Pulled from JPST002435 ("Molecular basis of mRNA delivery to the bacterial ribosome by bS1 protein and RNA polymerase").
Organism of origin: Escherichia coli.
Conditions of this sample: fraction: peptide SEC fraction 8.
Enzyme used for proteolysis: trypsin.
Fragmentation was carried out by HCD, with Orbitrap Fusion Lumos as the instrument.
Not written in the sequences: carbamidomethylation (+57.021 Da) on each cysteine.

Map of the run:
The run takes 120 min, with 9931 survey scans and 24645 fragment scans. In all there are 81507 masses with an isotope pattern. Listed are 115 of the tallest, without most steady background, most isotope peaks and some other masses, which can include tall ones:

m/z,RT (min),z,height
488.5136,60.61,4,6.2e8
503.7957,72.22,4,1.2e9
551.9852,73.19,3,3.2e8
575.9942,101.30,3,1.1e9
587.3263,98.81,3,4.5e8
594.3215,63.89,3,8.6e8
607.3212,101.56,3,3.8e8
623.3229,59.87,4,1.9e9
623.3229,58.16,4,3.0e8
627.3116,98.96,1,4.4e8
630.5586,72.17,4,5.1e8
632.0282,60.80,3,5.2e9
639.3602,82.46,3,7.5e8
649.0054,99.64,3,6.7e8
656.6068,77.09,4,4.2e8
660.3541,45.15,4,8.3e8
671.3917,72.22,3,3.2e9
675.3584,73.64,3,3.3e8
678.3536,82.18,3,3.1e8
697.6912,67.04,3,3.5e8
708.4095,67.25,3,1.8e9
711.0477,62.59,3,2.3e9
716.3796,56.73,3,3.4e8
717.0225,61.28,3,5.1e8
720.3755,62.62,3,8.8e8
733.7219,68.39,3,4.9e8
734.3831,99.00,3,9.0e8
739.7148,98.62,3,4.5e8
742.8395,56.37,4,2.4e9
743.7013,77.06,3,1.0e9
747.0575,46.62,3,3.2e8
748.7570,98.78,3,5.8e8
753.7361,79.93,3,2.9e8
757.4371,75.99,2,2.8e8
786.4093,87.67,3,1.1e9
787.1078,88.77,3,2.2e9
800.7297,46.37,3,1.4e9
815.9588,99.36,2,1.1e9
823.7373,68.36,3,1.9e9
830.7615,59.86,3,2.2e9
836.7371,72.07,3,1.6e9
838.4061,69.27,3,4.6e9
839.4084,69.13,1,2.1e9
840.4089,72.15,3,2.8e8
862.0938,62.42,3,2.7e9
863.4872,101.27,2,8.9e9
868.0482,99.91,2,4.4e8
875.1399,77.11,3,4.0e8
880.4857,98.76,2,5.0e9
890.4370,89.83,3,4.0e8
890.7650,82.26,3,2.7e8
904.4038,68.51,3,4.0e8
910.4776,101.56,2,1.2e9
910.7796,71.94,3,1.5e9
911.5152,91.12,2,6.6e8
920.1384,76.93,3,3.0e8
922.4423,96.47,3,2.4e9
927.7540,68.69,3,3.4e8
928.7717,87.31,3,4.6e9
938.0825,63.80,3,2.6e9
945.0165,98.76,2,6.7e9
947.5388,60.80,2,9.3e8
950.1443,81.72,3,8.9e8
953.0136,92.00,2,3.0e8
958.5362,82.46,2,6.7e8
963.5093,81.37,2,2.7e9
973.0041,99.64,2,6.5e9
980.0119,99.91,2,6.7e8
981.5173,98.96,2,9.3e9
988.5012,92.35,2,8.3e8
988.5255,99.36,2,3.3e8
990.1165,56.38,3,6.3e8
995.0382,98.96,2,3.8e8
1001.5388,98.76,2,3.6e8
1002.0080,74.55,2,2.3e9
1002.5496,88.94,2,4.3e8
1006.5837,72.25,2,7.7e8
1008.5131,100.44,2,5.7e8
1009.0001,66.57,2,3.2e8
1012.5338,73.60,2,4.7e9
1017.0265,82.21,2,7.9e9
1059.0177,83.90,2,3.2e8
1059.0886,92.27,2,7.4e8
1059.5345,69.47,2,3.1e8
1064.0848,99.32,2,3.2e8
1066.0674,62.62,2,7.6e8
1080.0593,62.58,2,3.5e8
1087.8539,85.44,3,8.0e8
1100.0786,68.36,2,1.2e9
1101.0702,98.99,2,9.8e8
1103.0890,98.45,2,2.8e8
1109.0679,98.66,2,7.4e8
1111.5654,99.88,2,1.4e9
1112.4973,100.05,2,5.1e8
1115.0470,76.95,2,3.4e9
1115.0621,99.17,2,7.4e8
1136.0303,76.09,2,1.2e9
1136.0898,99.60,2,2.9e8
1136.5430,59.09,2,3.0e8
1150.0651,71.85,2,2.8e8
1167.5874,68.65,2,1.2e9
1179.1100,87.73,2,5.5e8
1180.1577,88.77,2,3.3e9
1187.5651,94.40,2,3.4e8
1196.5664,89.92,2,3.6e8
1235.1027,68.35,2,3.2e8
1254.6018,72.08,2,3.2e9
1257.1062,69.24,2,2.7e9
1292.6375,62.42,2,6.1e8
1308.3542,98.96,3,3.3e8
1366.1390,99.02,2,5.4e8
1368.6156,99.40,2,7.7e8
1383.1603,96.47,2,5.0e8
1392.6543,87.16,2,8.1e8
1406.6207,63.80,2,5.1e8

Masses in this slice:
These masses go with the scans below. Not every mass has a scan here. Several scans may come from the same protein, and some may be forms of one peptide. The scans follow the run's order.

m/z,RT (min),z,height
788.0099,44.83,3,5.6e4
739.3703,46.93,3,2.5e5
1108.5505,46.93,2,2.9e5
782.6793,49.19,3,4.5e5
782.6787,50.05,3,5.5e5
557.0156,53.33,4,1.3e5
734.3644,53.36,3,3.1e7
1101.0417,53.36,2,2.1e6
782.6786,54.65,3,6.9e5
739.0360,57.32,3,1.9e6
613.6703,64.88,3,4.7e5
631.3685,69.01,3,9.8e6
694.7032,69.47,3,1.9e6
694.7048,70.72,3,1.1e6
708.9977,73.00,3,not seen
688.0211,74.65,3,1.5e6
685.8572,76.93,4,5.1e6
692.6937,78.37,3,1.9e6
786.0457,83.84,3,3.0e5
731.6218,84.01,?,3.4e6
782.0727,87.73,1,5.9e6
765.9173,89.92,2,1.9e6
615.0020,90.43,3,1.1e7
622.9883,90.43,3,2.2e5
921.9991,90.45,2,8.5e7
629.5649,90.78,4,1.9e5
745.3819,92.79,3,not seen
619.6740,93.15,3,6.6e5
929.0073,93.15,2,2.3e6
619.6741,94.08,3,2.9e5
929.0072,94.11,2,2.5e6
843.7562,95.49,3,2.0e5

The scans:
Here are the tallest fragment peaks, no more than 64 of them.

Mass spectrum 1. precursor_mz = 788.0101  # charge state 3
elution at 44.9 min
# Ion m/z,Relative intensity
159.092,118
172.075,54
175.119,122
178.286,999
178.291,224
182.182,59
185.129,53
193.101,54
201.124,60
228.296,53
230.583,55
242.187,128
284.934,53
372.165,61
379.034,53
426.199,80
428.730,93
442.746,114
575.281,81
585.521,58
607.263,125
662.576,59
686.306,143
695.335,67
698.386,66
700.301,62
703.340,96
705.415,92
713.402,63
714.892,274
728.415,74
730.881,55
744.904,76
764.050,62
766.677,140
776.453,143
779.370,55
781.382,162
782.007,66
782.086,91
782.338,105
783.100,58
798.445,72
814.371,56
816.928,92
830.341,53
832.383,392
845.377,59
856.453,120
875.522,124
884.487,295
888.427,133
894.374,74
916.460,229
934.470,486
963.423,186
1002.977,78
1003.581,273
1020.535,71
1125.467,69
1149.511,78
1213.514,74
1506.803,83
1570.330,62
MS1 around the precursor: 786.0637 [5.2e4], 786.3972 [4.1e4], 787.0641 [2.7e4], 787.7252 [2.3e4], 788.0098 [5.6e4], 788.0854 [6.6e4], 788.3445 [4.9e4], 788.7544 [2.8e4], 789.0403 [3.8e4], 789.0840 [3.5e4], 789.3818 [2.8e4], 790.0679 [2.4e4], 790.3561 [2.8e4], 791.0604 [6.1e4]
Sequence: IGEVHDGAATM[+15.9949]DWMEQE[+14.0157]QER
How sure: 20%
Next best: IGEVHDGAATM[+15.9949]DWMEQEQE[+14.0157]R [20%]
Explained peaks (best match): 159.092 immonium W, 175.119 y1, 575.281 y4, 607.263 b12^2, 686.306 y5-17, 700.301 b13^2, 703.340 y5, 766.677 precursor-64^3, 779.370 b8, 782.007 precursor-18^3, 782.338 precursor-17^3, 814.371 y6-18, 830.341 b15^2, 832.383 y6, 894.374 b16^2, 963.423 y7, 1149.511 y8, 1213.514 b12

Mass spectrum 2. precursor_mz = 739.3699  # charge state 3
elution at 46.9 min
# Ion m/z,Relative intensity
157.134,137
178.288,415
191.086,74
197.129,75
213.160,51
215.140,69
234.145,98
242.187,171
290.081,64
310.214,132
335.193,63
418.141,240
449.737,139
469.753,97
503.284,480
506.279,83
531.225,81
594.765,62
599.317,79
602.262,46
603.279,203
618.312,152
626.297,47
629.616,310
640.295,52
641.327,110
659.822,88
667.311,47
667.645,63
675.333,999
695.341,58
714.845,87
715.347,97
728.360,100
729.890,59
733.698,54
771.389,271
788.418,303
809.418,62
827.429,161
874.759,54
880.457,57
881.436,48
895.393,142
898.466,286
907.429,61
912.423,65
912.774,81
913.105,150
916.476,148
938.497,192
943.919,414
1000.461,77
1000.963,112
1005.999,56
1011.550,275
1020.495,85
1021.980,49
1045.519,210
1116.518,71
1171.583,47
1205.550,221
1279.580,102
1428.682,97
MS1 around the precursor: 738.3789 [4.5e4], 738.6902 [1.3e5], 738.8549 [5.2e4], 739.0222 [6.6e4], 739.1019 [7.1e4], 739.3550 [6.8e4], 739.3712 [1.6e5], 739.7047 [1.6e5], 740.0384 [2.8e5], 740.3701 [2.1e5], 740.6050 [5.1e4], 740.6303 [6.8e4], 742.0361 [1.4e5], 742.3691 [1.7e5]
Sequence: LVNQGESVAICEQIGDPATSK
How sure: 99%
Explained peaks: 213.160 b2, 234.145 y2, 290.081 int(CE), 335.193 y3, 418.141 int(CEQ), 449.737 y9-18^2, 503.284 y5, 531.225 int(ICEQ), 594.765 y11-17^2, 603.279 y11^2, 618.312 y6, 641.327 b6, 659.822 y12^2, 675.333 y7, 695.341 y13^2, 728.360 b7, 733.698 precursor-17^3, 771.389 y8-17, 788.418 y8, 809.418 b8-18, 827.429 b8, 880.457 b9-18, 898.466 b9, 916.476 y9, 1011.550 b10, 1045.519 y10, 1171.583 b11, 1205.550 y11, 1428.682 b13

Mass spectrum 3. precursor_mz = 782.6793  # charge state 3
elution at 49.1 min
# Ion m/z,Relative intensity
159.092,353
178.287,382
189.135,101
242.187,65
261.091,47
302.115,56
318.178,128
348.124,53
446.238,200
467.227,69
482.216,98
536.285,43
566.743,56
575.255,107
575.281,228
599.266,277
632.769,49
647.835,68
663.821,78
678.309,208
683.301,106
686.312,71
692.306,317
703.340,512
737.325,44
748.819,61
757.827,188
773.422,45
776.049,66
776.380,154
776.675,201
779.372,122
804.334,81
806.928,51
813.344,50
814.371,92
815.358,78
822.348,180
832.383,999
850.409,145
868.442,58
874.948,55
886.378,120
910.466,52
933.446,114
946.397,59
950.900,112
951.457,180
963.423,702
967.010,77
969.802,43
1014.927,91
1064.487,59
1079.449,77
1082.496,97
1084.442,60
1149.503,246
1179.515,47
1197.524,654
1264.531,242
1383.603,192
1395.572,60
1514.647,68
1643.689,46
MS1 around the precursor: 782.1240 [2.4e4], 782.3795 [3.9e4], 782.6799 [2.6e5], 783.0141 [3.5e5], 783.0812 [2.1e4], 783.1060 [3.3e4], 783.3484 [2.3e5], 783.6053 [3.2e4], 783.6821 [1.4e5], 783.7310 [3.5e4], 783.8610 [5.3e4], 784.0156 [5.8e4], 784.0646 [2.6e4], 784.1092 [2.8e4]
Sequence: IGEVHDGAATMDWMEQEQER[+14.0157]
How sure: 50%
Next best: IGEVHDGAATMDWMEQEQE[+14.0157]R [35%]
Explained peaks (best match): 159.092 immonium W, 189.135 y1, 261.091 int(ME), 302.115 int(DW), 318.178 y2, 348.124 int(TMD), 446.238 y3, 467.227 b10-18^2, 482.216 y7^2, 536.285 b5, 566.743 y8-17^2, 575.255 y8^2, 575.281 y4, 599.266 b12^2, 632.769 y9^2, 683.301 b13-18^2, 686.312 y5-17, 692.306 b13^2, 703.340 y5, 748.819 y11^2, 757.827 b14^2, 776.675 precursor-18^3, 779.372 b8, 813.344 b15-18^2, 814.371 y6-18, 815.358 y6-17, 822.348 b15^2, 832.383 y6, 850.409 b9, 886.378 b16^2, 933.446 b10-18, 946.397 y7-17, 950.900 b17^2, 951.457 b10, 963.423 y7, 1014.927 b18^2, 1064.487 b11-18, 1079.449 b19^2, 1082.496 b11, 1149.503 y8, 1179.515 b12-18, 1197.524 b12, 1264.531 y9, 1383.603 b13, 1395.572 y10, 1514.647 b14, 1643.689 b15

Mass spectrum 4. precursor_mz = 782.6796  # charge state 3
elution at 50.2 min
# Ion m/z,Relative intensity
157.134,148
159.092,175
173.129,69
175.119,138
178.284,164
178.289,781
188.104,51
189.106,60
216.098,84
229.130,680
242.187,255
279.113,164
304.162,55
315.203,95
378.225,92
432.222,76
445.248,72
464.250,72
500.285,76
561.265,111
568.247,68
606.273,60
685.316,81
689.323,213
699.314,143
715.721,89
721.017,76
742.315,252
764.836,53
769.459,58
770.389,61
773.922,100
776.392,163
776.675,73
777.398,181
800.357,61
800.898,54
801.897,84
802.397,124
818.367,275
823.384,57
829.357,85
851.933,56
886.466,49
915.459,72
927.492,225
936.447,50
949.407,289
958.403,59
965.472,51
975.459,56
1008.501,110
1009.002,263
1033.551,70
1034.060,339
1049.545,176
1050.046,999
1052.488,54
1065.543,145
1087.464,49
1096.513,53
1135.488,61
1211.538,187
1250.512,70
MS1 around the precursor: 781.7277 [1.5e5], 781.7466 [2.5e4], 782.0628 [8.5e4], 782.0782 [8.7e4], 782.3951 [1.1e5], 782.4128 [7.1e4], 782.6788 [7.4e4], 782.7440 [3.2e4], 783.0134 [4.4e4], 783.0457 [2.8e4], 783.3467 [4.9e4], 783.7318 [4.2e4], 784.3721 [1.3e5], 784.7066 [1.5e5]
Sequence: IGE[+14.0157]VHDGAATMDWMEQEQER
How sure: 55%
Next best: IGEVHD[+14.0157]GAATMDWMEQEQER [25%]
Explained peaks (best match): 159.092 immonium W, 175.119 y1, 304.162 y2, 432.222 y3, 561.265 y4, 568.247 y8^2, 606.273 b12^2, 689.323 y5, 699.314 b13^2, 764.836 b14^2, 776.675 precursor-18^3, 800.357 y6-18, 818.367 y6, 829.357 b15^2, 949.407 y7, 965.472 b10, 1096.513 b11, 1135.488 y8, 1211.538 b12, 1250.512 y9

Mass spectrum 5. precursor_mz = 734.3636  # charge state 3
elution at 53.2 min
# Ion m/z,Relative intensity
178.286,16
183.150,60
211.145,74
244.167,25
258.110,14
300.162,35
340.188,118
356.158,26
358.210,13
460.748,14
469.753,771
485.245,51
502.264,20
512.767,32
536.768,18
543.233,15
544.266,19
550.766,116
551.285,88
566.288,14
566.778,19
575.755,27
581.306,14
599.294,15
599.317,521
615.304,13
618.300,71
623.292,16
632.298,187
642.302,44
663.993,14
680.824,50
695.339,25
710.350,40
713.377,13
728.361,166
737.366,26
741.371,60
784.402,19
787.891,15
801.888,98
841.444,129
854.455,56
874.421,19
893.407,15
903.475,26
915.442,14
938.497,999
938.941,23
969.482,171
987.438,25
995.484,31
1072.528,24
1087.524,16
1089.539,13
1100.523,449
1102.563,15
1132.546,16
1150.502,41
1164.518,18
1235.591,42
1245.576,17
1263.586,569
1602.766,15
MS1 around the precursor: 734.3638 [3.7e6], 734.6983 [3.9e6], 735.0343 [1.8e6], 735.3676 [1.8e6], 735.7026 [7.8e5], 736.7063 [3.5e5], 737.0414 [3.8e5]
Sequence: GQYGHVVIDMYPLEPGSNPK
How sure: 99%
Explained peaks: 183.150 int(PL-28), 211.145 int(PL), 244.167 y2, 300.162 y6^2, 340.188 int(PLE), 356.158 int(PGSN), 358.210 y3, 460.748 y9-18^2, 469.753 y9^2, 485.245 b9^2, 502.264 y5, 543.233 b5, 550.766 b10^2, 551.285 y10^2, 581.306 y6-18, 599.317 y6, 623.292 b11-18^2, 632.298 b11^2, 642.302 b6, 680.824 b12^2, 710.350 y7-18, 713.377 a7, 728.361 y7, 737.366 b13^2, 741.371 b7, 801.888 b14^2, 841.444 y8, 854.455 b8, 938.497 y9, 969.482 b9, 1072.528 y19^2, 1100.523 b10, 1235.591 a11, 1245.576 b11-18, 1263.586 b11, 1602.766 b14

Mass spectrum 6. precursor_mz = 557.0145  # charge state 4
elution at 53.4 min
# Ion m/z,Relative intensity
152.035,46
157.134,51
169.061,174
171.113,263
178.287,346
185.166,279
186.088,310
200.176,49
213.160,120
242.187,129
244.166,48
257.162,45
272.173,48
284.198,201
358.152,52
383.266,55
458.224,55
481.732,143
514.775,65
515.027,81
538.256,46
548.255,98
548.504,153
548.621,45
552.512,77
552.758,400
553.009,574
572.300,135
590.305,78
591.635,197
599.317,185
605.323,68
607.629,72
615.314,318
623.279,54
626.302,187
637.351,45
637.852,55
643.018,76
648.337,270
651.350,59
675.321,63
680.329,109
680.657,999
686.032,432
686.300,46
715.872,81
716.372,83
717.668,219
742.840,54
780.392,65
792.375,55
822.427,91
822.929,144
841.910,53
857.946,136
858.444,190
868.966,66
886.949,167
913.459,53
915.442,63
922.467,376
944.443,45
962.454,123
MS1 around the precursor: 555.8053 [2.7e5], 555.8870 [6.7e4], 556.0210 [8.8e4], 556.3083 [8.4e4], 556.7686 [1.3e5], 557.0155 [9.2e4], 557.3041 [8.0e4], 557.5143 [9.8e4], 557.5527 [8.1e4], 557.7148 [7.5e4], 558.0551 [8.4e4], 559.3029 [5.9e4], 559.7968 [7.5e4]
Sequence: GQYGHVVIDMYPLEPGSNPK + an aluminium ion in place of three protons (+23.958 Da) (site open)
How sure: 40%
Explained peaks: 169.061 b2-17, 186.088 b2, 244.166 y2, 358.152 int(YGH), 481.732 y9^2, 552.512 precursor-18^4, 552.758 precursor-17^4, 553.009 precursor-17^4 M+1, 599.317 y6, 626.302 y17^3, 680.657 y18^3, 686.300 y12^2, 742.840 y13^2, 792.375 y14^2, 841.910 y15^2, 944.443 y9-18, 962.454 y9

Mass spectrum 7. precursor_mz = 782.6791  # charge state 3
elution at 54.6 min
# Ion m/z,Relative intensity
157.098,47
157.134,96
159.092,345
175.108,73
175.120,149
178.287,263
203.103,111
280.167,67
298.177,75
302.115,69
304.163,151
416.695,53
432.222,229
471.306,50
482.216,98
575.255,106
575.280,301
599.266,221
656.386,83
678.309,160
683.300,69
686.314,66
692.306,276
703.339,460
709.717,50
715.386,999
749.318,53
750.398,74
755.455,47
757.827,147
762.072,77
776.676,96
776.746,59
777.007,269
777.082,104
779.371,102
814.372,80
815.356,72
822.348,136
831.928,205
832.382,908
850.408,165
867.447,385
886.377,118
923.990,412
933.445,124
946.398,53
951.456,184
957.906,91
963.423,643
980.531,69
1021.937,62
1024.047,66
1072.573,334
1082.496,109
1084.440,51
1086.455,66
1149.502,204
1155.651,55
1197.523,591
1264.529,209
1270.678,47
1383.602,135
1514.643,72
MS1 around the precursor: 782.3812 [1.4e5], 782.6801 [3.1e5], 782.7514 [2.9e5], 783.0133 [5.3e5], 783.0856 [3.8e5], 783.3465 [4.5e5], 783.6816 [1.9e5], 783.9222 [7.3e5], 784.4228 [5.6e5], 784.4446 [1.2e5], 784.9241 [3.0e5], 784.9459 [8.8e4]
Sequence: IGEVHDGAATMDWMEQE[+14.0157]QER
How sure: 90%
Explained peaks: 159.092 immonium W, 175.120 y1, 302.115 int(DW), 304.163 y2, 416.695 y6^2, 432.222 y3, 482.216 y7^2, 575.255 y8^2, 575.280 y4, 599.266 b12^2, 683.300 b13-18^2, 686.314 y5-17, 692.306 b13^2, 703.339 y5, 757.827 b14^2, 776.676 precursor-18^3, 777.007 precursor-17^3, 779.371 b8, 814.372 y6-18, 815.356 y6-17, 822.348 b15^2, 832.382 y6, 850.408 b9, 886.377 b16^2, 933.445 b10-18, 946.398 y7-17, 951.456 b10, 957.906 b17^2, 963.423 y7, 1021.937 b18^2, 1082.496 b11, 1086.455 b19^2, 1149.502 y8, 1197.523 b12, 1264.529 y9, 1383.602 b13, 1514.643 b14

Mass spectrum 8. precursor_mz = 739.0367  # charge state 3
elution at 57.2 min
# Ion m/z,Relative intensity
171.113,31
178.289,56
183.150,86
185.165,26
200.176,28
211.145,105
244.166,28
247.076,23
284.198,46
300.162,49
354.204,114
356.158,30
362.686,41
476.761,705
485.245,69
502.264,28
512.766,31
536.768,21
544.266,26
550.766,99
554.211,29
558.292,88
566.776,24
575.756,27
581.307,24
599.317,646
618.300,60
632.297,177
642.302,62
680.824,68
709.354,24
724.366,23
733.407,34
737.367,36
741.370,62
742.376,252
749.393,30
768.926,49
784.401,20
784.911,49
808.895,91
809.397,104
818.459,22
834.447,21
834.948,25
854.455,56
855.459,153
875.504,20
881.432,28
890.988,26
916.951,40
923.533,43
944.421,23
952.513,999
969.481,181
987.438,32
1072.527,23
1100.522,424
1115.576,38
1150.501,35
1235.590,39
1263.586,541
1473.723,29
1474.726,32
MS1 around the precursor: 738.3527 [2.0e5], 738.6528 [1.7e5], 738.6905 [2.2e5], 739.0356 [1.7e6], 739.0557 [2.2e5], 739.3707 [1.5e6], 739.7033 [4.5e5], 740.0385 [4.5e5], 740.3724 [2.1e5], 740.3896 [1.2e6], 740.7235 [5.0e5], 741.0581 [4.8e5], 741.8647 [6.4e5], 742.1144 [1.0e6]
Compared with scan 5, this peptide measures about 14.02 Da heavier. The peaks in common include that scan's b11, b11^2, b12^2, b13^2, y2, y5, y6 and y6^2. Moved by the same mass, divided by the ion's charge: that scan's b14^2 to 808.895, y7 to 742.376, y8 to 855.459, y9 to 952.513, y9^2 to 476.761.
Sequence: GQYGHVVIDMYPLE[+14.0157]PGSNPK
How sure: 90%
Explained peaks: 183.150 int(PL-28), 211.145 int(PL), 244.166 y2, 247.076 int(DM), 300.162 y6^2, 354.204 int(PLE[+14.0157]), 356.158 int(PGSN), 362.686 y7-18^2, 476.761 y9^2, 485.245 b9^2, 502.264 y5, 550.766 b10^2, 558.292 y10^2, 581.307 y6-18, 599.317 y6, 632.297 b11^2, 642.302 b6, 680.824 b12^2, 724.366 y7-18, 737.367 b13^2, 741.370 b7, 742.376 y7, 808.895 b14^2, 809.397 b14^2 M+1, 854.455 b8, 855.459 y8, 952.513 y9, 969.481 b9, 1072.527 a10, 1100.522 b10, 1115.576 y10, 1235.590 a11, 1263.586 b11, 1473.723 b13, 1474.726 y13

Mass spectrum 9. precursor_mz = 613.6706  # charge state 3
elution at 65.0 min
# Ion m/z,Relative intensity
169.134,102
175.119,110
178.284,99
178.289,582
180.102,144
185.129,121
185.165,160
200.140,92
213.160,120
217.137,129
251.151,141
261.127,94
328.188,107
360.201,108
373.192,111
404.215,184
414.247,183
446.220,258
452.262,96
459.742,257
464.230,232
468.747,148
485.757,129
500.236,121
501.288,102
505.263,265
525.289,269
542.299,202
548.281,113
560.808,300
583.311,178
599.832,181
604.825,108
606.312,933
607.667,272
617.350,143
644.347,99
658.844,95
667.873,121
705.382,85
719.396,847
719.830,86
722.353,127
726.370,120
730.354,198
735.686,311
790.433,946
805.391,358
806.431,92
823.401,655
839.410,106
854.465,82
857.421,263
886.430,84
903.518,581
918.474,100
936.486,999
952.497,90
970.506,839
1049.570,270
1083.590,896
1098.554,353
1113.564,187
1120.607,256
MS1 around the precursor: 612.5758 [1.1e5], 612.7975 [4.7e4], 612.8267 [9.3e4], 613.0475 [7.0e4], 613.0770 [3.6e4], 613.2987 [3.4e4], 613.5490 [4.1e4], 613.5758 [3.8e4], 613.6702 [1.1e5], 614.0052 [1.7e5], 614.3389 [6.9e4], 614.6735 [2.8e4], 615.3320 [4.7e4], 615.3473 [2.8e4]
Sequence: KYFPDATILALTTNE[+14.0157]K
How sure: 85%
Explained peaks: 185.129 int(LA), 360.201 y6^2, 404.215 y3, 452.262 y8^2, 459.742 b8-18^2, 468.747 b8^2, 505.263 y4, 525.289 b9^2, 560.808 b10^2, 606.312 y5, 607.667 precursor-18^3, 617.350 b11^2, 667.873 b12^2, 719.396 y6, 722.353 b6, 790.433 y7, 805.391 b7-18, 823.401 b7, 903.518 y8, 918.474 b8-18, 936.486 b8, 1049.570 b9, 1120.607 b10

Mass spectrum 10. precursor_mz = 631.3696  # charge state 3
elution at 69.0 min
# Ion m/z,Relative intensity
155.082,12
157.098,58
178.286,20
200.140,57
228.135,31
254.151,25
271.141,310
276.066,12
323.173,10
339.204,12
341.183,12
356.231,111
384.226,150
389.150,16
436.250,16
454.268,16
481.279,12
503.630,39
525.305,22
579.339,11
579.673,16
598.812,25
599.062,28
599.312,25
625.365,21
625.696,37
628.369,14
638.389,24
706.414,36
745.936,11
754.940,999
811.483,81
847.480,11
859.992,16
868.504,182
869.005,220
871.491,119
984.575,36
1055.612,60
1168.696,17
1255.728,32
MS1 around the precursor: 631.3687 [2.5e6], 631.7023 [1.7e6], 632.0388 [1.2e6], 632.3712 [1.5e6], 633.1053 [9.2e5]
Sequence: GVNLPGVSIALPALAEKDK
How sure: 99%
Explained peaks: 155.082 int(PG), 157.098 b2, 200.140 int(NL-28), 228.135 int(NL), 254.151 int(PGV), 271.141 b3, 341.183 int(PGVS), 356.231 a4, 384.226 b4, 436.250 y8^2, 454.268 int(PGVSI), 481.279 b5, 525.305 int(PGVSIA), 579.339 y17^3, 579.673 y17^3 M+1, 625.365 precursor-18^3, 625.696 precursor-17^3, 628.369 y12^2, 706.414 y14^2, 745.936 y15-18^2, 754.940 y15^2, 811.483 y16^2, 859.992 y17-17^2, 868.504 y17^2, 869.005 y17^2 M+1, 871.491 y8, 984.575 y9, 1055.612 y10, 1168.696 y11, 1255.728 y12

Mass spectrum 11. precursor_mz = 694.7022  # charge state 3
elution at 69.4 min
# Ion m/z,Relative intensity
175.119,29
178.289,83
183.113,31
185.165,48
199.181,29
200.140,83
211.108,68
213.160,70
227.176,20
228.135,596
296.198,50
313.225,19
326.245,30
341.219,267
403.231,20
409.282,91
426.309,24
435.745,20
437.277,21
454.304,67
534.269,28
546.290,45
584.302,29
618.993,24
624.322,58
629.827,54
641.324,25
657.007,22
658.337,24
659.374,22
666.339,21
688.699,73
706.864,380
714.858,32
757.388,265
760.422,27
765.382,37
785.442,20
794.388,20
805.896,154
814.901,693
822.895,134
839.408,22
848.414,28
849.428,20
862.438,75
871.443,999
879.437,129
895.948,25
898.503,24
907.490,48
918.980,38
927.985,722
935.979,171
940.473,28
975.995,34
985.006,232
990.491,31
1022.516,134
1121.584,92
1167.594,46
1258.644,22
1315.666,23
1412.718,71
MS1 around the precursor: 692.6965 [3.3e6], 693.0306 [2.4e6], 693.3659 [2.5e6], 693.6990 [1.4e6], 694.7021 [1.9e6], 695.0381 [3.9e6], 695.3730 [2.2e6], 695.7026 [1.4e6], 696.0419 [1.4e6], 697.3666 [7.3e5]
Sequence: INIIDTPGHVDFTIE[+14.0157]VER
How sure: 85%
Explained peaks: 175.119 y1, 199.181 int(II-28), 200.140 a2, 211.108 b2-17, 227.176 int(II), 228.135 b2, 313.225 a3, 341.219 b3, 403.231 y3, 426.309 a4, 437.277 b4-17, 454.304 b4, 546.290 y4, 618.993 y16^3, 629.827 y10^2, 657.007 y17^3, 658.337 y11^2, 659.374 y5, 688.699 precursor-18^3, 706.864 y12^2, 757.388 y13^2, 760.422 y6, 805.896 y14-18^2, 814.901 y14^2, 862.438 y15-18^2, 871.443 y15^2, 907.490 y7, 918.980 y16-18^2, 927.985 y16^2, 975.995 y17-18^2, 985.006 y17^2, 1022.516 y8, 1121.584 y9, 1258.644 y10, 1315.666 y11, 1412.718 y12

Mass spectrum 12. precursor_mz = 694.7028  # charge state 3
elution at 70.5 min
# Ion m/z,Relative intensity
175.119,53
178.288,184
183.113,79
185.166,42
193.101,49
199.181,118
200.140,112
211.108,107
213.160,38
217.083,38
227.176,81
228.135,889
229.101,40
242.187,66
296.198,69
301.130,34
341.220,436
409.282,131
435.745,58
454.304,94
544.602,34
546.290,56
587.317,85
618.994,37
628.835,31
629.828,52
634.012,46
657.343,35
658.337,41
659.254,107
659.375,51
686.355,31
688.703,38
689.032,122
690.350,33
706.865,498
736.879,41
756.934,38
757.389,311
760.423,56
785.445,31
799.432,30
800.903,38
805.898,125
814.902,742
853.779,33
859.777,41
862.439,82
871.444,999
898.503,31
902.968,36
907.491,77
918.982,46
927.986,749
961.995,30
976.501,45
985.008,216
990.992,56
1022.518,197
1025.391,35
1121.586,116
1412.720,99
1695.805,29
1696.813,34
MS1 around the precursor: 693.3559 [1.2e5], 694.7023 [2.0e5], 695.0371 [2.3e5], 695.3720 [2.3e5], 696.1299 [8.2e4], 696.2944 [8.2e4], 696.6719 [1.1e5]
Sequence: INIIDTPGHVDFTIEVE[+14.0157]R
How sure: 45%
Next best: INIIDTPGHVDFTIE[+14.0157]VER [45%]
Explained peaks (best match): 175.119 y1, 199.181 int(II-28), 200.140 a2, 211.108 b2-17, 217.083 int(DT), 227.176 int(II), 228.135 b2, 341.220 b3, 454.304 b4, 546.290 y4, 618.994 y16^3, 629.828 y10^2, 658.337 y11^2, 659.375 y5, 688.703 precursor-18^3, 689.032 precursor-17^3, 706.865 y12^2, 757.389 y13^2, 760.423 y6, 805.898 y14-18^2, 814.902 y14^2, 862.439 y15-18^2, 871.444 y15^2, 907.491 y7, 918.982 y16-18^2, 927.986 y16^2, 976.501 y17-17^2, 985.008 y17^2, 1022.518 y8, 1121.586 y9, 1412.720 y12

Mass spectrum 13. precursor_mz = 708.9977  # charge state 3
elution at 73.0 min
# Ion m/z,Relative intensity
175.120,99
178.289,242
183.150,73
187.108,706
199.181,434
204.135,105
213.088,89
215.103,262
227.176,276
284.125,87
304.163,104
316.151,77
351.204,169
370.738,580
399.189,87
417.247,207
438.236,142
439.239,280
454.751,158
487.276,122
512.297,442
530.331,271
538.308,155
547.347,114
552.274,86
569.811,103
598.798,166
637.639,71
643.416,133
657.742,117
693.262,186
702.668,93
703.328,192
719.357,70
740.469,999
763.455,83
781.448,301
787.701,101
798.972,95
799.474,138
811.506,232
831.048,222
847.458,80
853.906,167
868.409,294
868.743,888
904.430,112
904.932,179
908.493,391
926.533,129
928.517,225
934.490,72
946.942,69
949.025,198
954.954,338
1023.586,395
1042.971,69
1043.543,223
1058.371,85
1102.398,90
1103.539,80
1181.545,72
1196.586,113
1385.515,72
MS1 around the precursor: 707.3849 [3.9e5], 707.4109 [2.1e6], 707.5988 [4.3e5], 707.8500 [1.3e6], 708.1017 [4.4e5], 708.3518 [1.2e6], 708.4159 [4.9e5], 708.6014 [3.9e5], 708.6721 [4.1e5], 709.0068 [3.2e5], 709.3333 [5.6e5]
Sequence: DVTTGDTLCDPDAPIILER with an aluminium ion in place of three protons (+23.958 Da); the site is not settled
How sure: 90%
Explained peaks: 175.120 y1, 187.108 a2, 199.181 int(II-28), 213.088 int(DP), 215.103 b2, 227.176 int(II), 284.125 int(PDA), 304.163 y2, 316.151 b3, 370.738 y6^2, 399.189 b4-18, 417.247 y3, 512.297 y9^2, 530.331 y4, 569.811 y10^2, 643.416 y5, 703.328 precursor-17^3, 740.469 y6, 811.506 y7, 926.533 y8, 946.942 y17-18^2, 1023.586 y9, 1102.398 b10, 1385.515 b13

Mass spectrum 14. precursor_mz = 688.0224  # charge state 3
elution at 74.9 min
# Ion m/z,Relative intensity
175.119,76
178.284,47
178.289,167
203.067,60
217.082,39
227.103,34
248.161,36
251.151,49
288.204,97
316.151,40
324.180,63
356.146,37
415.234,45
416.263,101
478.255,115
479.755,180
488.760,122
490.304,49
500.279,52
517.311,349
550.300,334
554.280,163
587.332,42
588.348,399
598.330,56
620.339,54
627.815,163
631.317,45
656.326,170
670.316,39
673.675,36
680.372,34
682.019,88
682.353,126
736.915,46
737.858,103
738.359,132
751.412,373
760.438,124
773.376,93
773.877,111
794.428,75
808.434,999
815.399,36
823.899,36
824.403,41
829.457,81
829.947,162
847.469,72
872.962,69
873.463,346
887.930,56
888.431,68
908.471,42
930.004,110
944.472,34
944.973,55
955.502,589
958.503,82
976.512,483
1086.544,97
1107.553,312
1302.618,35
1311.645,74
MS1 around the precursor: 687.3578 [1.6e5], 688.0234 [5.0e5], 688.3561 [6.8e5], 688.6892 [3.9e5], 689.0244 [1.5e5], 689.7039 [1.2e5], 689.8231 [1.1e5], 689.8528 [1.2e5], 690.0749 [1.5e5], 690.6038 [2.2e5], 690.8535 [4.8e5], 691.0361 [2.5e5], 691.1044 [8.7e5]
Sequence: IHAEVPLSEMFGYATQLR
How sure: 99%
Explained peaks: 175.119 y1, 217.082 int(SE), 251.151 b2, 288.204 y2, 324.180 b6^2, 415.234 b8-18^2, 416.263 y3, 478.255 y8^2, 479.755 b9-18^2, 488.760 b9^2, 517.311 y4, 550.300 b5, 554.280 b10^2, 588.348 y5, 627.815 b11^2, 656.326 b12^2, 682.019 precursor-18^3, 682.353 precursor-18^3 M+1, 737.858 b13^2, 738.359 b13^2 M+1, 751.412 y6, 760.438 b7, 773.376 b14^2, 773.877 b14^2 M+1, 808.434 y7, 823.899 b15^2, 824.403 b15^2 M+1, 829.457 b8-18, 847.469 b8, 887.930 b16^2, 888.431 b16^2 M+1, 944.472 b17^2, 944.973 b17^2 M+1, 955.502 y8, 958.503 b9-18, 976.512 b9, 1086.544 y9, 1107.553 b10, 1302.618 y11, 1311.645 b12

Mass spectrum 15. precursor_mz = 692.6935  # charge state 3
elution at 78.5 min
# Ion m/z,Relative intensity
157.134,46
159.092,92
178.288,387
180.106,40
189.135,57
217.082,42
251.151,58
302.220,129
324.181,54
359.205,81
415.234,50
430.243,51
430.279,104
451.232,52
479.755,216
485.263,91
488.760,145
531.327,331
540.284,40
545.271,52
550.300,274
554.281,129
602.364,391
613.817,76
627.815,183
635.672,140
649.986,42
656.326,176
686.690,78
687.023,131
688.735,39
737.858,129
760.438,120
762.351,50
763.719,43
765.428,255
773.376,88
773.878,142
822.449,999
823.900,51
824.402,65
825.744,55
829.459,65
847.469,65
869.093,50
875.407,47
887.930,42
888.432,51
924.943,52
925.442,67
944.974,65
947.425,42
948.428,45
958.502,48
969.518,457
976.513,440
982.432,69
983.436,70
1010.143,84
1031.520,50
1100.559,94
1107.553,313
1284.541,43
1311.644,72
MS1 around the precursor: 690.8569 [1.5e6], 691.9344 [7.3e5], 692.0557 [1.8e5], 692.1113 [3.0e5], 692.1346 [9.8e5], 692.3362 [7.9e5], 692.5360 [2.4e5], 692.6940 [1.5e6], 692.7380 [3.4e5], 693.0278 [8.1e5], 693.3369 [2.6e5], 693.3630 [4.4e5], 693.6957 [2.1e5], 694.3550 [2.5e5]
Relative to scan 14, the neutral mass is about 14.01 Da heavier. Shared peaks include that scan's b10^2, b11^2, b12, b12^2, b13^2, b14^2, b15^2 and b16^2. Shifted by that mass: scan 14's y1 to 189.135, y2 to 302.220, y3 to 430.279, y4 to 531.327, y5 to 602.364.
Sequence: IHAEVPLSEMFGYATQLR[+14.0157]
How sure: 90%
Explained peaks: 189.135 y1, 217.082 int(SE), 251.151 b2, 302.220 y2, 324.181 b6^2, 415.234 b8-18^2, 430.279 y3, 451.232 b4, 479.755 b9-18^2, 485.263 y8^2, 488.760 b9^2, 531.327 y4, 545.271 b10-18^2, 550.300 b5, 554.281 b10^2, 602.364 y5, 627.815 b11^2, 656.326 b12^2, 686.690 precursor-18^3, 687.023 precursor-17^3, 737.858 b13^2, 760.438 b7, 765.428 y6, 773.376 b14^2, 773.878 b14^2 M+1, 822.449 y7, 823.900 b15^2, 824.402 b15^2 M+1, 829.459 b8-18, 847.469 b8, 887.930 b16^2, 888.432 b16^2 M+1, 958.502 b9-18, 969.518 y8, 976.513 b9, 1100.559 y9, 1107.553 b10, 1311.644 b12

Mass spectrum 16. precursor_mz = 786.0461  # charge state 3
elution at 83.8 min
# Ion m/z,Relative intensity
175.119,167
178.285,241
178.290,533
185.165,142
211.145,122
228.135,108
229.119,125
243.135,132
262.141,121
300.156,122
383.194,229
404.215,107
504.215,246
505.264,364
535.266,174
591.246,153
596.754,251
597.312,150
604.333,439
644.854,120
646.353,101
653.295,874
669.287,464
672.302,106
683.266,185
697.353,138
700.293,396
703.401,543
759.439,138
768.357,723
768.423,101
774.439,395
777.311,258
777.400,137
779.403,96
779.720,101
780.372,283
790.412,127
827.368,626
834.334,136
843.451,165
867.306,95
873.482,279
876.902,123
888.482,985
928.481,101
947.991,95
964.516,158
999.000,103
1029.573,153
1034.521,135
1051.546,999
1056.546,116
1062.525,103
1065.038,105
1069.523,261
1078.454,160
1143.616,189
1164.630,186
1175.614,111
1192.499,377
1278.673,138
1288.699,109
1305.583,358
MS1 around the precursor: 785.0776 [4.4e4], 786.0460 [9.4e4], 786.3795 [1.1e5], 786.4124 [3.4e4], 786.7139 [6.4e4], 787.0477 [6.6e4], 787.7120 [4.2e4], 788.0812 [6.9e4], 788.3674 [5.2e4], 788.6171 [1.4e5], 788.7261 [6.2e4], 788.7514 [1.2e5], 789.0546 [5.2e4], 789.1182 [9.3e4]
Sequence: PSTSMSADGPFNLYNAVVTAADK
How sure: 99%
Explained peaks: 228.135 int(NL), 262.141 y2, 404.215 y4, 504.215 b5, 505.264 y5, 591.246 b6, 604.333 y6, 703.401 y7, 774.439 y8, 777.311 b8, 780.372 precursor-17^3, 790.412 y15^2, 834.334 b9, 888.482 y9, 1034.521 y10-17, 1051.546 y10, 1078.454 b11, 1164.630 y11, 1192.499 b12, 1278.673 y12, 1305.583 b13

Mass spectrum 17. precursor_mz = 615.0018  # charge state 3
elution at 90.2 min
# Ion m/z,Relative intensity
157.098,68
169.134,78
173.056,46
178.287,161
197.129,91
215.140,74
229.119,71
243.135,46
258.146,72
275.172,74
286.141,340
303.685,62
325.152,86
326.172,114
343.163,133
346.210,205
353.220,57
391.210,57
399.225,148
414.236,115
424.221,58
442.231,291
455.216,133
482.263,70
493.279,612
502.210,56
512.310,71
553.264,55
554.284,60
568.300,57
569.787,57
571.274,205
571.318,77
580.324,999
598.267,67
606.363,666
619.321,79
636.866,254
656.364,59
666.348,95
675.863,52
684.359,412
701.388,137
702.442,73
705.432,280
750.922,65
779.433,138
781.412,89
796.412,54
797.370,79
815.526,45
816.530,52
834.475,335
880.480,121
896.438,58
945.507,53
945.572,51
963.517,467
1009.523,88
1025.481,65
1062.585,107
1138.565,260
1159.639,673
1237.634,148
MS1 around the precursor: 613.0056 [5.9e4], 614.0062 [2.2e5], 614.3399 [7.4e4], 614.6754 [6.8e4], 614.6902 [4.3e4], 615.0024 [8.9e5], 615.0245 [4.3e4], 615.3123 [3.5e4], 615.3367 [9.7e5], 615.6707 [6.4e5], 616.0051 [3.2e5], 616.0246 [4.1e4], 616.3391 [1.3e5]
Sequence: GDLGVEIPVEEVIFAQK
How sure: 99%
Explained peaks: 157.098 int(GV), 169.134 int(PV-28), 173.056 b2, 197.129 int(PV), 215.140 int(EI-28), 229.119 int(DL), 243.135 int(EI), 258.146 a3, 275.172 y2, 286.141 b3, 303.685 y5^2, 325.152 b4-18, 326.172 int(PVE), 343.163 b4, 346.210 y3, 353.220 y6^2, 399.225 int(LGVE), 414.236 a5, 424.221 b5-18, 442.231 b5, 455.216 int(PVEE), 482.263 y8^2, 493.279 y4, 553.264 b6-18, 554.284 int(PVEEV), 571.274 b6, 571.318 y10-18^2, 580.324 y10^2, 606.363 y5, 636.866 y11^2, 656.364 a7, 666.348 b7-18, 684.359 b7, 701.388 y12^2, 705.432 y6, 750.922 y13^2, 779.433 y14^2, 781.412 b8, 834.475 y7, 880.480 b9, 945.507 y8-18, 963.517 y8, 1009.523 b10, 1062.585 y9, 1138.565 b11, 1159.639 y10, 1237.634 b12

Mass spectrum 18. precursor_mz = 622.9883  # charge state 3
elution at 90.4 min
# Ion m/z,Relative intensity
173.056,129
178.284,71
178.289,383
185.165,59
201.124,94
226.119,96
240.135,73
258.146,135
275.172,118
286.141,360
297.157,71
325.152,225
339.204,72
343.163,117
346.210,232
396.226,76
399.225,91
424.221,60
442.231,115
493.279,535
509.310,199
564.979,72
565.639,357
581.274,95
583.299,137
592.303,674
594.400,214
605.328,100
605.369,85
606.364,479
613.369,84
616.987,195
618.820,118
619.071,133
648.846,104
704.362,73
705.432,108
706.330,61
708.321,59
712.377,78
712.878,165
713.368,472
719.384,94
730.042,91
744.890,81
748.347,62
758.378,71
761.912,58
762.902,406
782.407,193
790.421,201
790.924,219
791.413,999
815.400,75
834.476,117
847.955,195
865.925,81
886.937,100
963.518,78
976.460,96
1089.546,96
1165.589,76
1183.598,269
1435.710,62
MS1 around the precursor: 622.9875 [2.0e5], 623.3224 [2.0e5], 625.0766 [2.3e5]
Compared with scan 17, the neutral mass is about 23.96 Da heavier. The peaks in common include that scan's b4, b5, y2, y3, y4, y5, y6 and y7. Shifted by that mass, divided by the ion's charge: that scan's y10 to 1183.598, y10^2 to 592.303, y11^2 to 648.846, y12^2 to 713.368, y13^2 to 762.902.
Sequence: GDLGVEIPVEEVIFAQK, carrying an aluminium ion in place of three protons (+23.958 Da) at an undetermined site
How sure: 90%
Explained peaks: 173.056 b2, 258.146 a3, 275.172 y2, 286.141 b3, 325.152 b4-18, 343.163 b4, 346.210 y3, 399.225 int(LGVE), 424.221 b5-18, 442.231 b5, 493.279 y4, 565.639 y15^3, 583.299 y10-18^2, 592.303 y10^2, 606.364 y5, 616.987 precursor-18^3, 648.846 y11^2, 704.362 y12-18^2, 705.432 y6, 713.368 y12^2, 762.902 y13^2, 782.407 y14-18^2, 791.413 y14^2, 834.476 y7, 847.955 y15^2, 1165.589 y10-18, 1183.598 y10

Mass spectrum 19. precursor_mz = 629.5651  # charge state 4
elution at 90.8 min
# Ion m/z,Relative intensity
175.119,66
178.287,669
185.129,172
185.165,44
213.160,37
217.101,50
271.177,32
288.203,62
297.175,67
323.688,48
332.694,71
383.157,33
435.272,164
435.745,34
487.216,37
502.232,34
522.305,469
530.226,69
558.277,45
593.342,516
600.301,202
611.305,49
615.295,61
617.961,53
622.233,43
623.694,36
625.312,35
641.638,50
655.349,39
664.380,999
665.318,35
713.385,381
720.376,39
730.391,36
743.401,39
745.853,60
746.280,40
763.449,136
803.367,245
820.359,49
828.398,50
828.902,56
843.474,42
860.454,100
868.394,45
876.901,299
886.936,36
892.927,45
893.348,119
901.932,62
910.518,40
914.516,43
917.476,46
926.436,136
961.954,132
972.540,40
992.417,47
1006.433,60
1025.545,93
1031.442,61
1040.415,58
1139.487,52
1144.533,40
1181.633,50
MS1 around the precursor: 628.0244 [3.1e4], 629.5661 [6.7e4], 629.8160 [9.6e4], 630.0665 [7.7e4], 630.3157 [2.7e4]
Sequence: DKQDLIFGCEQGVDFVAASFIR
How sure: 99%
Explained peaks: 175.119 y1, 271.177 y2-17, 288.203 y2, 297.175 y5^2, 323.688 y6-18^2, 332.694 y6^2, 435.272 y3, 487.216 b4, 522.305 y4, 593.342 y5, 600.301 b5, 625.312 precursor-17^4, 655.349 y12^2, 664.380 y6, 713.385 b6, 745.853 b13^2, 763.449 y7, 803.367 b14^2, 828.398 y15^2, 828.902 y15^2 M+1, 860.454 b7, 868.394 b15-17^2, 876.901 b15^2, 892.927 y16-18^2, 901.932 y16^2, 910.518 y8, 917.476 b8, 926.436 b16^2, 961.954 b17^2, 1025.545 y9, 1181.633 y11

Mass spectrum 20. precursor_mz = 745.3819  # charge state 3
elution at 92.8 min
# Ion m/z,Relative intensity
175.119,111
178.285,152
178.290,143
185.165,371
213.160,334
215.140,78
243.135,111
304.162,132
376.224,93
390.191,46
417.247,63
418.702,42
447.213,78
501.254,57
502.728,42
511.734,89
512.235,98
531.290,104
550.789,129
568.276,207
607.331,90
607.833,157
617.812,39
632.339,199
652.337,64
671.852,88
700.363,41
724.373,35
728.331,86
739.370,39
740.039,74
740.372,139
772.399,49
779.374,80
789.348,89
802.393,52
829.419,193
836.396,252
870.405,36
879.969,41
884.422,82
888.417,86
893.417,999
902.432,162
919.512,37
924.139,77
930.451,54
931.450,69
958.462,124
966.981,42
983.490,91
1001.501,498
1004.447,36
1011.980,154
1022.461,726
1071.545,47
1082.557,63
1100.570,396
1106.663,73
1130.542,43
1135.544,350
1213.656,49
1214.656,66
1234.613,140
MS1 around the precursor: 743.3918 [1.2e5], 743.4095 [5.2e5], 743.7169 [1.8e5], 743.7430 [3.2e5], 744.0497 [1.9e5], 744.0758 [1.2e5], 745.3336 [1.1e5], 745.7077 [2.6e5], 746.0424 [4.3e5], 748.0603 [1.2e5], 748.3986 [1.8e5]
Sequence: unknown

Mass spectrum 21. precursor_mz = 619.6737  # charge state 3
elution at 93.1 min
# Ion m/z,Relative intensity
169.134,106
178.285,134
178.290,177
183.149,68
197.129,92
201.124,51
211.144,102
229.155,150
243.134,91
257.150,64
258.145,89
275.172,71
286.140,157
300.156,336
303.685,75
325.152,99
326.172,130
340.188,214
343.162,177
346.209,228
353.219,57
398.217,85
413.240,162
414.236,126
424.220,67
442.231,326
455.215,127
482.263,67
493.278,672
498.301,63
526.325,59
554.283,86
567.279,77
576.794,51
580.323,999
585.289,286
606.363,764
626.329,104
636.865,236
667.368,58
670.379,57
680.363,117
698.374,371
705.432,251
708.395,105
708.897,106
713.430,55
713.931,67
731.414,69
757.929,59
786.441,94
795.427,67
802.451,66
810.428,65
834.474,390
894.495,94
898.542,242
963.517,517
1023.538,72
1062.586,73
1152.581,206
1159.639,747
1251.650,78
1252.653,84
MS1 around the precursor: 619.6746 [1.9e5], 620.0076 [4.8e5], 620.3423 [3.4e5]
Compared with scan 17, this peptide measures about 14.02 Da heavier. Shared peaks include scan 17's y6^2, y7, y8, y8^2, y9, y10, y10^2 and y11^2. Moved by the same mass: that scan's b6 to 585.289, b7 to 698.374, b8 to 795.427, b9 to 894.495, b10 to 1023.538.
Sequence: GDLGVE[+14.0157]IPVEEVIFAQK
How sure: 90%
Explained peaks: 169.134 int(PV-28), 183.149 int(IP-28), 197.129 int(PV), 211.144 int(IP), 229.155 int(E[+14.0157]I-28), 243.134 int(VE[+14.0157]), 257.150 int(E[+14.0157]I), 258.145 a3, 275.172 y2, 286.140 b3, 300.156 int(GVE[+14.0157]), 303.685 y5^2, 325.152 b4-18, 326.172 int(PVE), 343.162 b4, 346.209 y3, 353.219 y6^2, 413.240 int(LGVE[+14.0157]), 414.236 a5, 424.220 b5-18, 442.231 b5, 455.215 int(PVEE), 482.263 y8^2, 493.278 y4, 554.283 int(PVEEV), 567.279 b6-18, 580.323 y10^2, 585.289 b6, 606.363 y5, 636.865 y11^2, 667.368 int(PVEEVI), 670.379 a7, 680.363 b7-18, 698.374 b7, 705.432 y6, 708.395 y12^2, 708.897 y12^2 M+1, 757.929 y13^2, 786.441 y14^2, 795.427 b8, 834.474 y7, 894.495 b9, 963.517 y8, 1023.538 b10, 1062.586 y9, 1152.581 b11, 1159.639 y10, 1251.650 b12, 1252.653 b12 M+1

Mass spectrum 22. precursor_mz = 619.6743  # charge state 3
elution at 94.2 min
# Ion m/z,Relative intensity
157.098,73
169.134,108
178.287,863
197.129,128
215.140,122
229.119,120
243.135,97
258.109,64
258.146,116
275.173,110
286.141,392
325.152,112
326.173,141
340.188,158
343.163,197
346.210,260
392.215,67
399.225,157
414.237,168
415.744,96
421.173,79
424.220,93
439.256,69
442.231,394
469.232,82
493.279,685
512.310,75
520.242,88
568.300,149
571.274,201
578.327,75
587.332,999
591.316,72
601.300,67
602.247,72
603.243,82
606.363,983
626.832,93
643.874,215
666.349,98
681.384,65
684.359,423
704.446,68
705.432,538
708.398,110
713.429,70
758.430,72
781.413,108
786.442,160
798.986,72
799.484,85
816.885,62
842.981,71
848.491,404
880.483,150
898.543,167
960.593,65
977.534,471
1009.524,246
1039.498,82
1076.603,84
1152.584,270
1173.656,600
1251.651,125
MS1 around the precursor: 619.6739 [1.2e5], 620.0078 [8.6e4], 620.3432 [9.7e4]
The same precursor as scan 21. A modification may sit on another residue here, which would move the fragments between the two sites. The peaks in common include scan 21's b12, y2, y3, y4, y5, y6, y12^2 and y14^2.
Sequence: GDLGVEIPVEE[+14.0157]VIFAQK
How sure: 90%
Explained peaks: 157.098 int(GV), 169.134 int(PV-28), 197.129 int(PV), 215.140 int(EI-28), 229.119 int(DL), 243.135 int(EI), 258.146 a3, 275.173 y2, 286.141 b3, 325.152 b4-18, 326.173 int(PVE), 340.188 int(EIP), 343.163 b4, 346.210 y3, 399.225 int(LGVE), 414.237 a5, 415.744 y7-18^2, 424.220 b5-18, 439.256 int(VEIP), 442.231 b5, 469.232 int(PVEE[+14.0157]), 493.279 y4, 568.300 int(PVEE[+14.0157]V), 571.274 b6, 578.327 y10-18^2, 587.332 y10^2, 606.363 y5, 643.874 y11^2, 666.349 b7-18, 681.384 int(PVEE[+14.0157]VI), 684.359 b7, 705.432 y6, 708.398 y12^2, 781.413 b8, 786.442 y14^2, 842.981 y15^2, 848.491 y7, 880.483 b9, 977.534 y8, 1009.524 b10, 1076.603 y9, 1152.584 b11, 1173.656 y10, 1251.651 b12

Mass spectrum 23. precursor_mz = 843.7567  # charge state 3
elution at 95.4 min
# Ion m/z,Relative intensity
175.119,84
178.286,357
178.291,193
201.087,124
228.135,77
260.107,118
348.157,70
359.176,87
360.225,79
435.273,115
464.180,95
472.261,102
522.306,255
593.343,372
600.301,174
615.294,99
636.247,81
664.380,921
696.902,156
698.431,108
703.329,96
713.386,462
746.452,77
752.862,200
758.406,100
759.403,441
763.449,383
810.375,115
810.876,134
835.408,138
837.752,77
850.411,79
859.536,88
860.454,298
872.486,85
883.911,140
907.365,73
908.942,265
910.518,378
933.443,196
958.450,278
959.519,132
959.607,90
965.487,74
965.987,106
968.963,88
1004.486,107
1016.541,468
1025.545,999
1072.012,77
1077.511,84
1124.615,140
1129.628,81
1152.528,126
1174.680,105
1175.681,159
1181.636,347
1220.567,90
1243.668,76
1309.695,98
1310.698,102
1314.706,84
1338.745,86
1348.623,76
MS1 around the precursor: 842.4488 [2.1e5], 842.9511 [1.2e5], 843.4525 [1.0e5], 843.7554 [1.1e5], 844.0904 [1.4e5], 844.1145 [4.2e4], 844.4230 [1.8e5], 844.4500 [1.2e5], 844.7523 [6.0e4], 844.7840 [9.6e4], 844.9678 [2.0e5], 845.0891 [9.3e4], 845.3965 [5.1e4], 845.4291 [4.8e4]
Relative to scan 19, the neutral mass is about 14.02 Da heavier. Shared peaks include scan 19's y3, y4, y5, y6, y7, y8, y9 and y11. Shifted by that mass, divided by the ion's charge: scan 19's b13^2 to 752.862, b14^2 to 810.375, b15^2 to 883.911, b16^2 to 933.443, b17^2 to 968.963.
Sequence: DKQDLIFGCE[+14.0157]QGVDFVAASFIR
How sure: 90%
Explained peaks: 175.119 y1, 435.273 y3, 522.306 y4, 593.343 y5, 600.301 b5, 664.380 y6, 703.329 b12^2, 713.386 b6, 752.862 b13^2, 763.449 y7, 810.375 b14^2, 810.876 b14^2 M+1, 835.408 y15^2, 837.752 precursor-18^3, 860.454 b7, 883.911 b15^2, 908.942 y16^2, 910.518 y8, 933.443 b16^2, 965.487 y17^2, 965.987 y17^2 M+1, 968.963 b17^2, 1004.486 b18^2, 1025.545 y9, 1077.511 b9, 1124.615 y10, 1181.636 y11, 1220.567 b10, 1309.695 y12, 1310.698 y12 M+1, 1348.623 b11

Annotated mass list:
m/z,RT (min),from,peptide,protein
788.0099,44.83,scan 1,IGEVHDGAATM[+15.9949]DWMEQE[+14.0157]QER (only a guess),"fusA, if the peptide is right"
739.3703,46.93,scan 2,LVNQGESVAICEQIGDPATSK,mutS
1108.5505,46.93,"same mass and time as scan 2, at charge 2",LVNQGESVAICEQIGDPATSK,mutS
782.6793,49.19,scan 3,IGEVHDGAATMDWMEQEQER[+14.0157] (site uncertain),fusA
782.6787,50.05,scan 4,IGE[+14.0157]VHDGAATMDWMEQEQER (uncertain),"fusA, if the peptide is right"
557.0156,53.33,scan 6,GQYGHVVIDMYPLEPGSNPK + an aluminium ion in place of three protons (+23.958 Da) (site open) (only a guess),"fusA, if the peptide is right"
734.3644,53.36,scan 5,GQYGHVVIDMYPLEPGSNPK,fusA
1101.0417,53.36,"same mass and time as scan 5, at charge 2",GQYGHVVIDMYPLEPGSNPK,fusA
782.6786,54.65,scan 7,IGEVHDGAATMDWMEQE[+14.0157]QER,fusA
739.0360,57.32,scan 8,GQYGHVVIDMYPLE[+14.0157]PGSNPK,fusA
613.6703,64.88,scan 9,KYFPDATILALTTNE[+14.0157]K,pykF
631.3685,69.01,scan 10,GVNLPGVSIALPALAEKDK,pykF
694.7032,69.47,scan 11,INIIDTPGHVDFTIE[+14.0157]VER,fusA
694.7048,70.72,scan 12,INIIDTPGHVDFTIEVE[+14.0157]R (site uncertain),fusA
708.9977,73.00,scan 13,"DVTTGDTLCDPDAPIILER, carrying an aluminium ion in place of three protons (+23.958 Da) at an undetermined site",fusA
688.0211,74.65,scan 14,IHAEVPLSEMFGYATQLR,fusA
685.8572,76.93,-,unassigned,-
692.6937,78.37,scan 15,IHAEVPLSEMFGYATQLR[+14.0157],fusA
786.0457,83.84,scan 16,PSTSMSADGPFNLYNAVVTAADK,ansB
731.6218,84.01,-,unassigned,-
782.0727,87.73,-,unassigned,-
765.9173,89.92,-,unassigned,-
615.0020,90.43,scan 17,GDLGVEIPVEEVIFAQK,pykF
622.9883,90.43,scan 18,GDLGVEIPVEEVIFAQK with an aluminium ion in place of three protons (+23.958 Da) (unlocalised),pykF
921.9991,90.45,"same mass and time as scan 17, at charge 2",GDLGVEIPVEEVIFAQK,pykF
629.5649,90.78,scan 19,DKQDLIFGCEQGVDFVAASFIR,pykF
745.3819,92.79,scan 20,unassigned,-
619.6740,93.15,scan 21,GDLGVE[+14.0157]IPVEEVIFAQK,pykF
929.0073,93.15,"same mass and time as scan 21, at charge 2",GDLGVE[+14.0157]IPVEEVIFAQK,pykF
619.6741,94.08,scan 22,GDLGVEIPVEE[+14.0157]VIFAQK,pykF
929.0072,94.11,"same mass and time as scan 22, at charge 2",GDLGVEIPVEE[+14.0157]VIFAQK,pykF
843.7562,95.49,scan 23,DKQDLIFGCE[+14.0157]QGVDFVAASFIR,pykF

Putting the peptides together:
- Scans 3, 5, 7, 8, 11, 12, 13, 14 and 15: 5 peptides of Elongation factor G (fusA, P0A6N0). These scans cover residues 40-59, 84-101, 390-408, 513-532 and 654-671 of its 704 residues. Scans 1, 4 and 6 may belong here too.
- Scans 9, 10, 17, 18, 19, 21, 22 and 23: 4 peptides of Pyruvate kinase I (pykF, P0AD62). These scans cover residues 157-195, 245-261 and 389-404 of its 470 residues.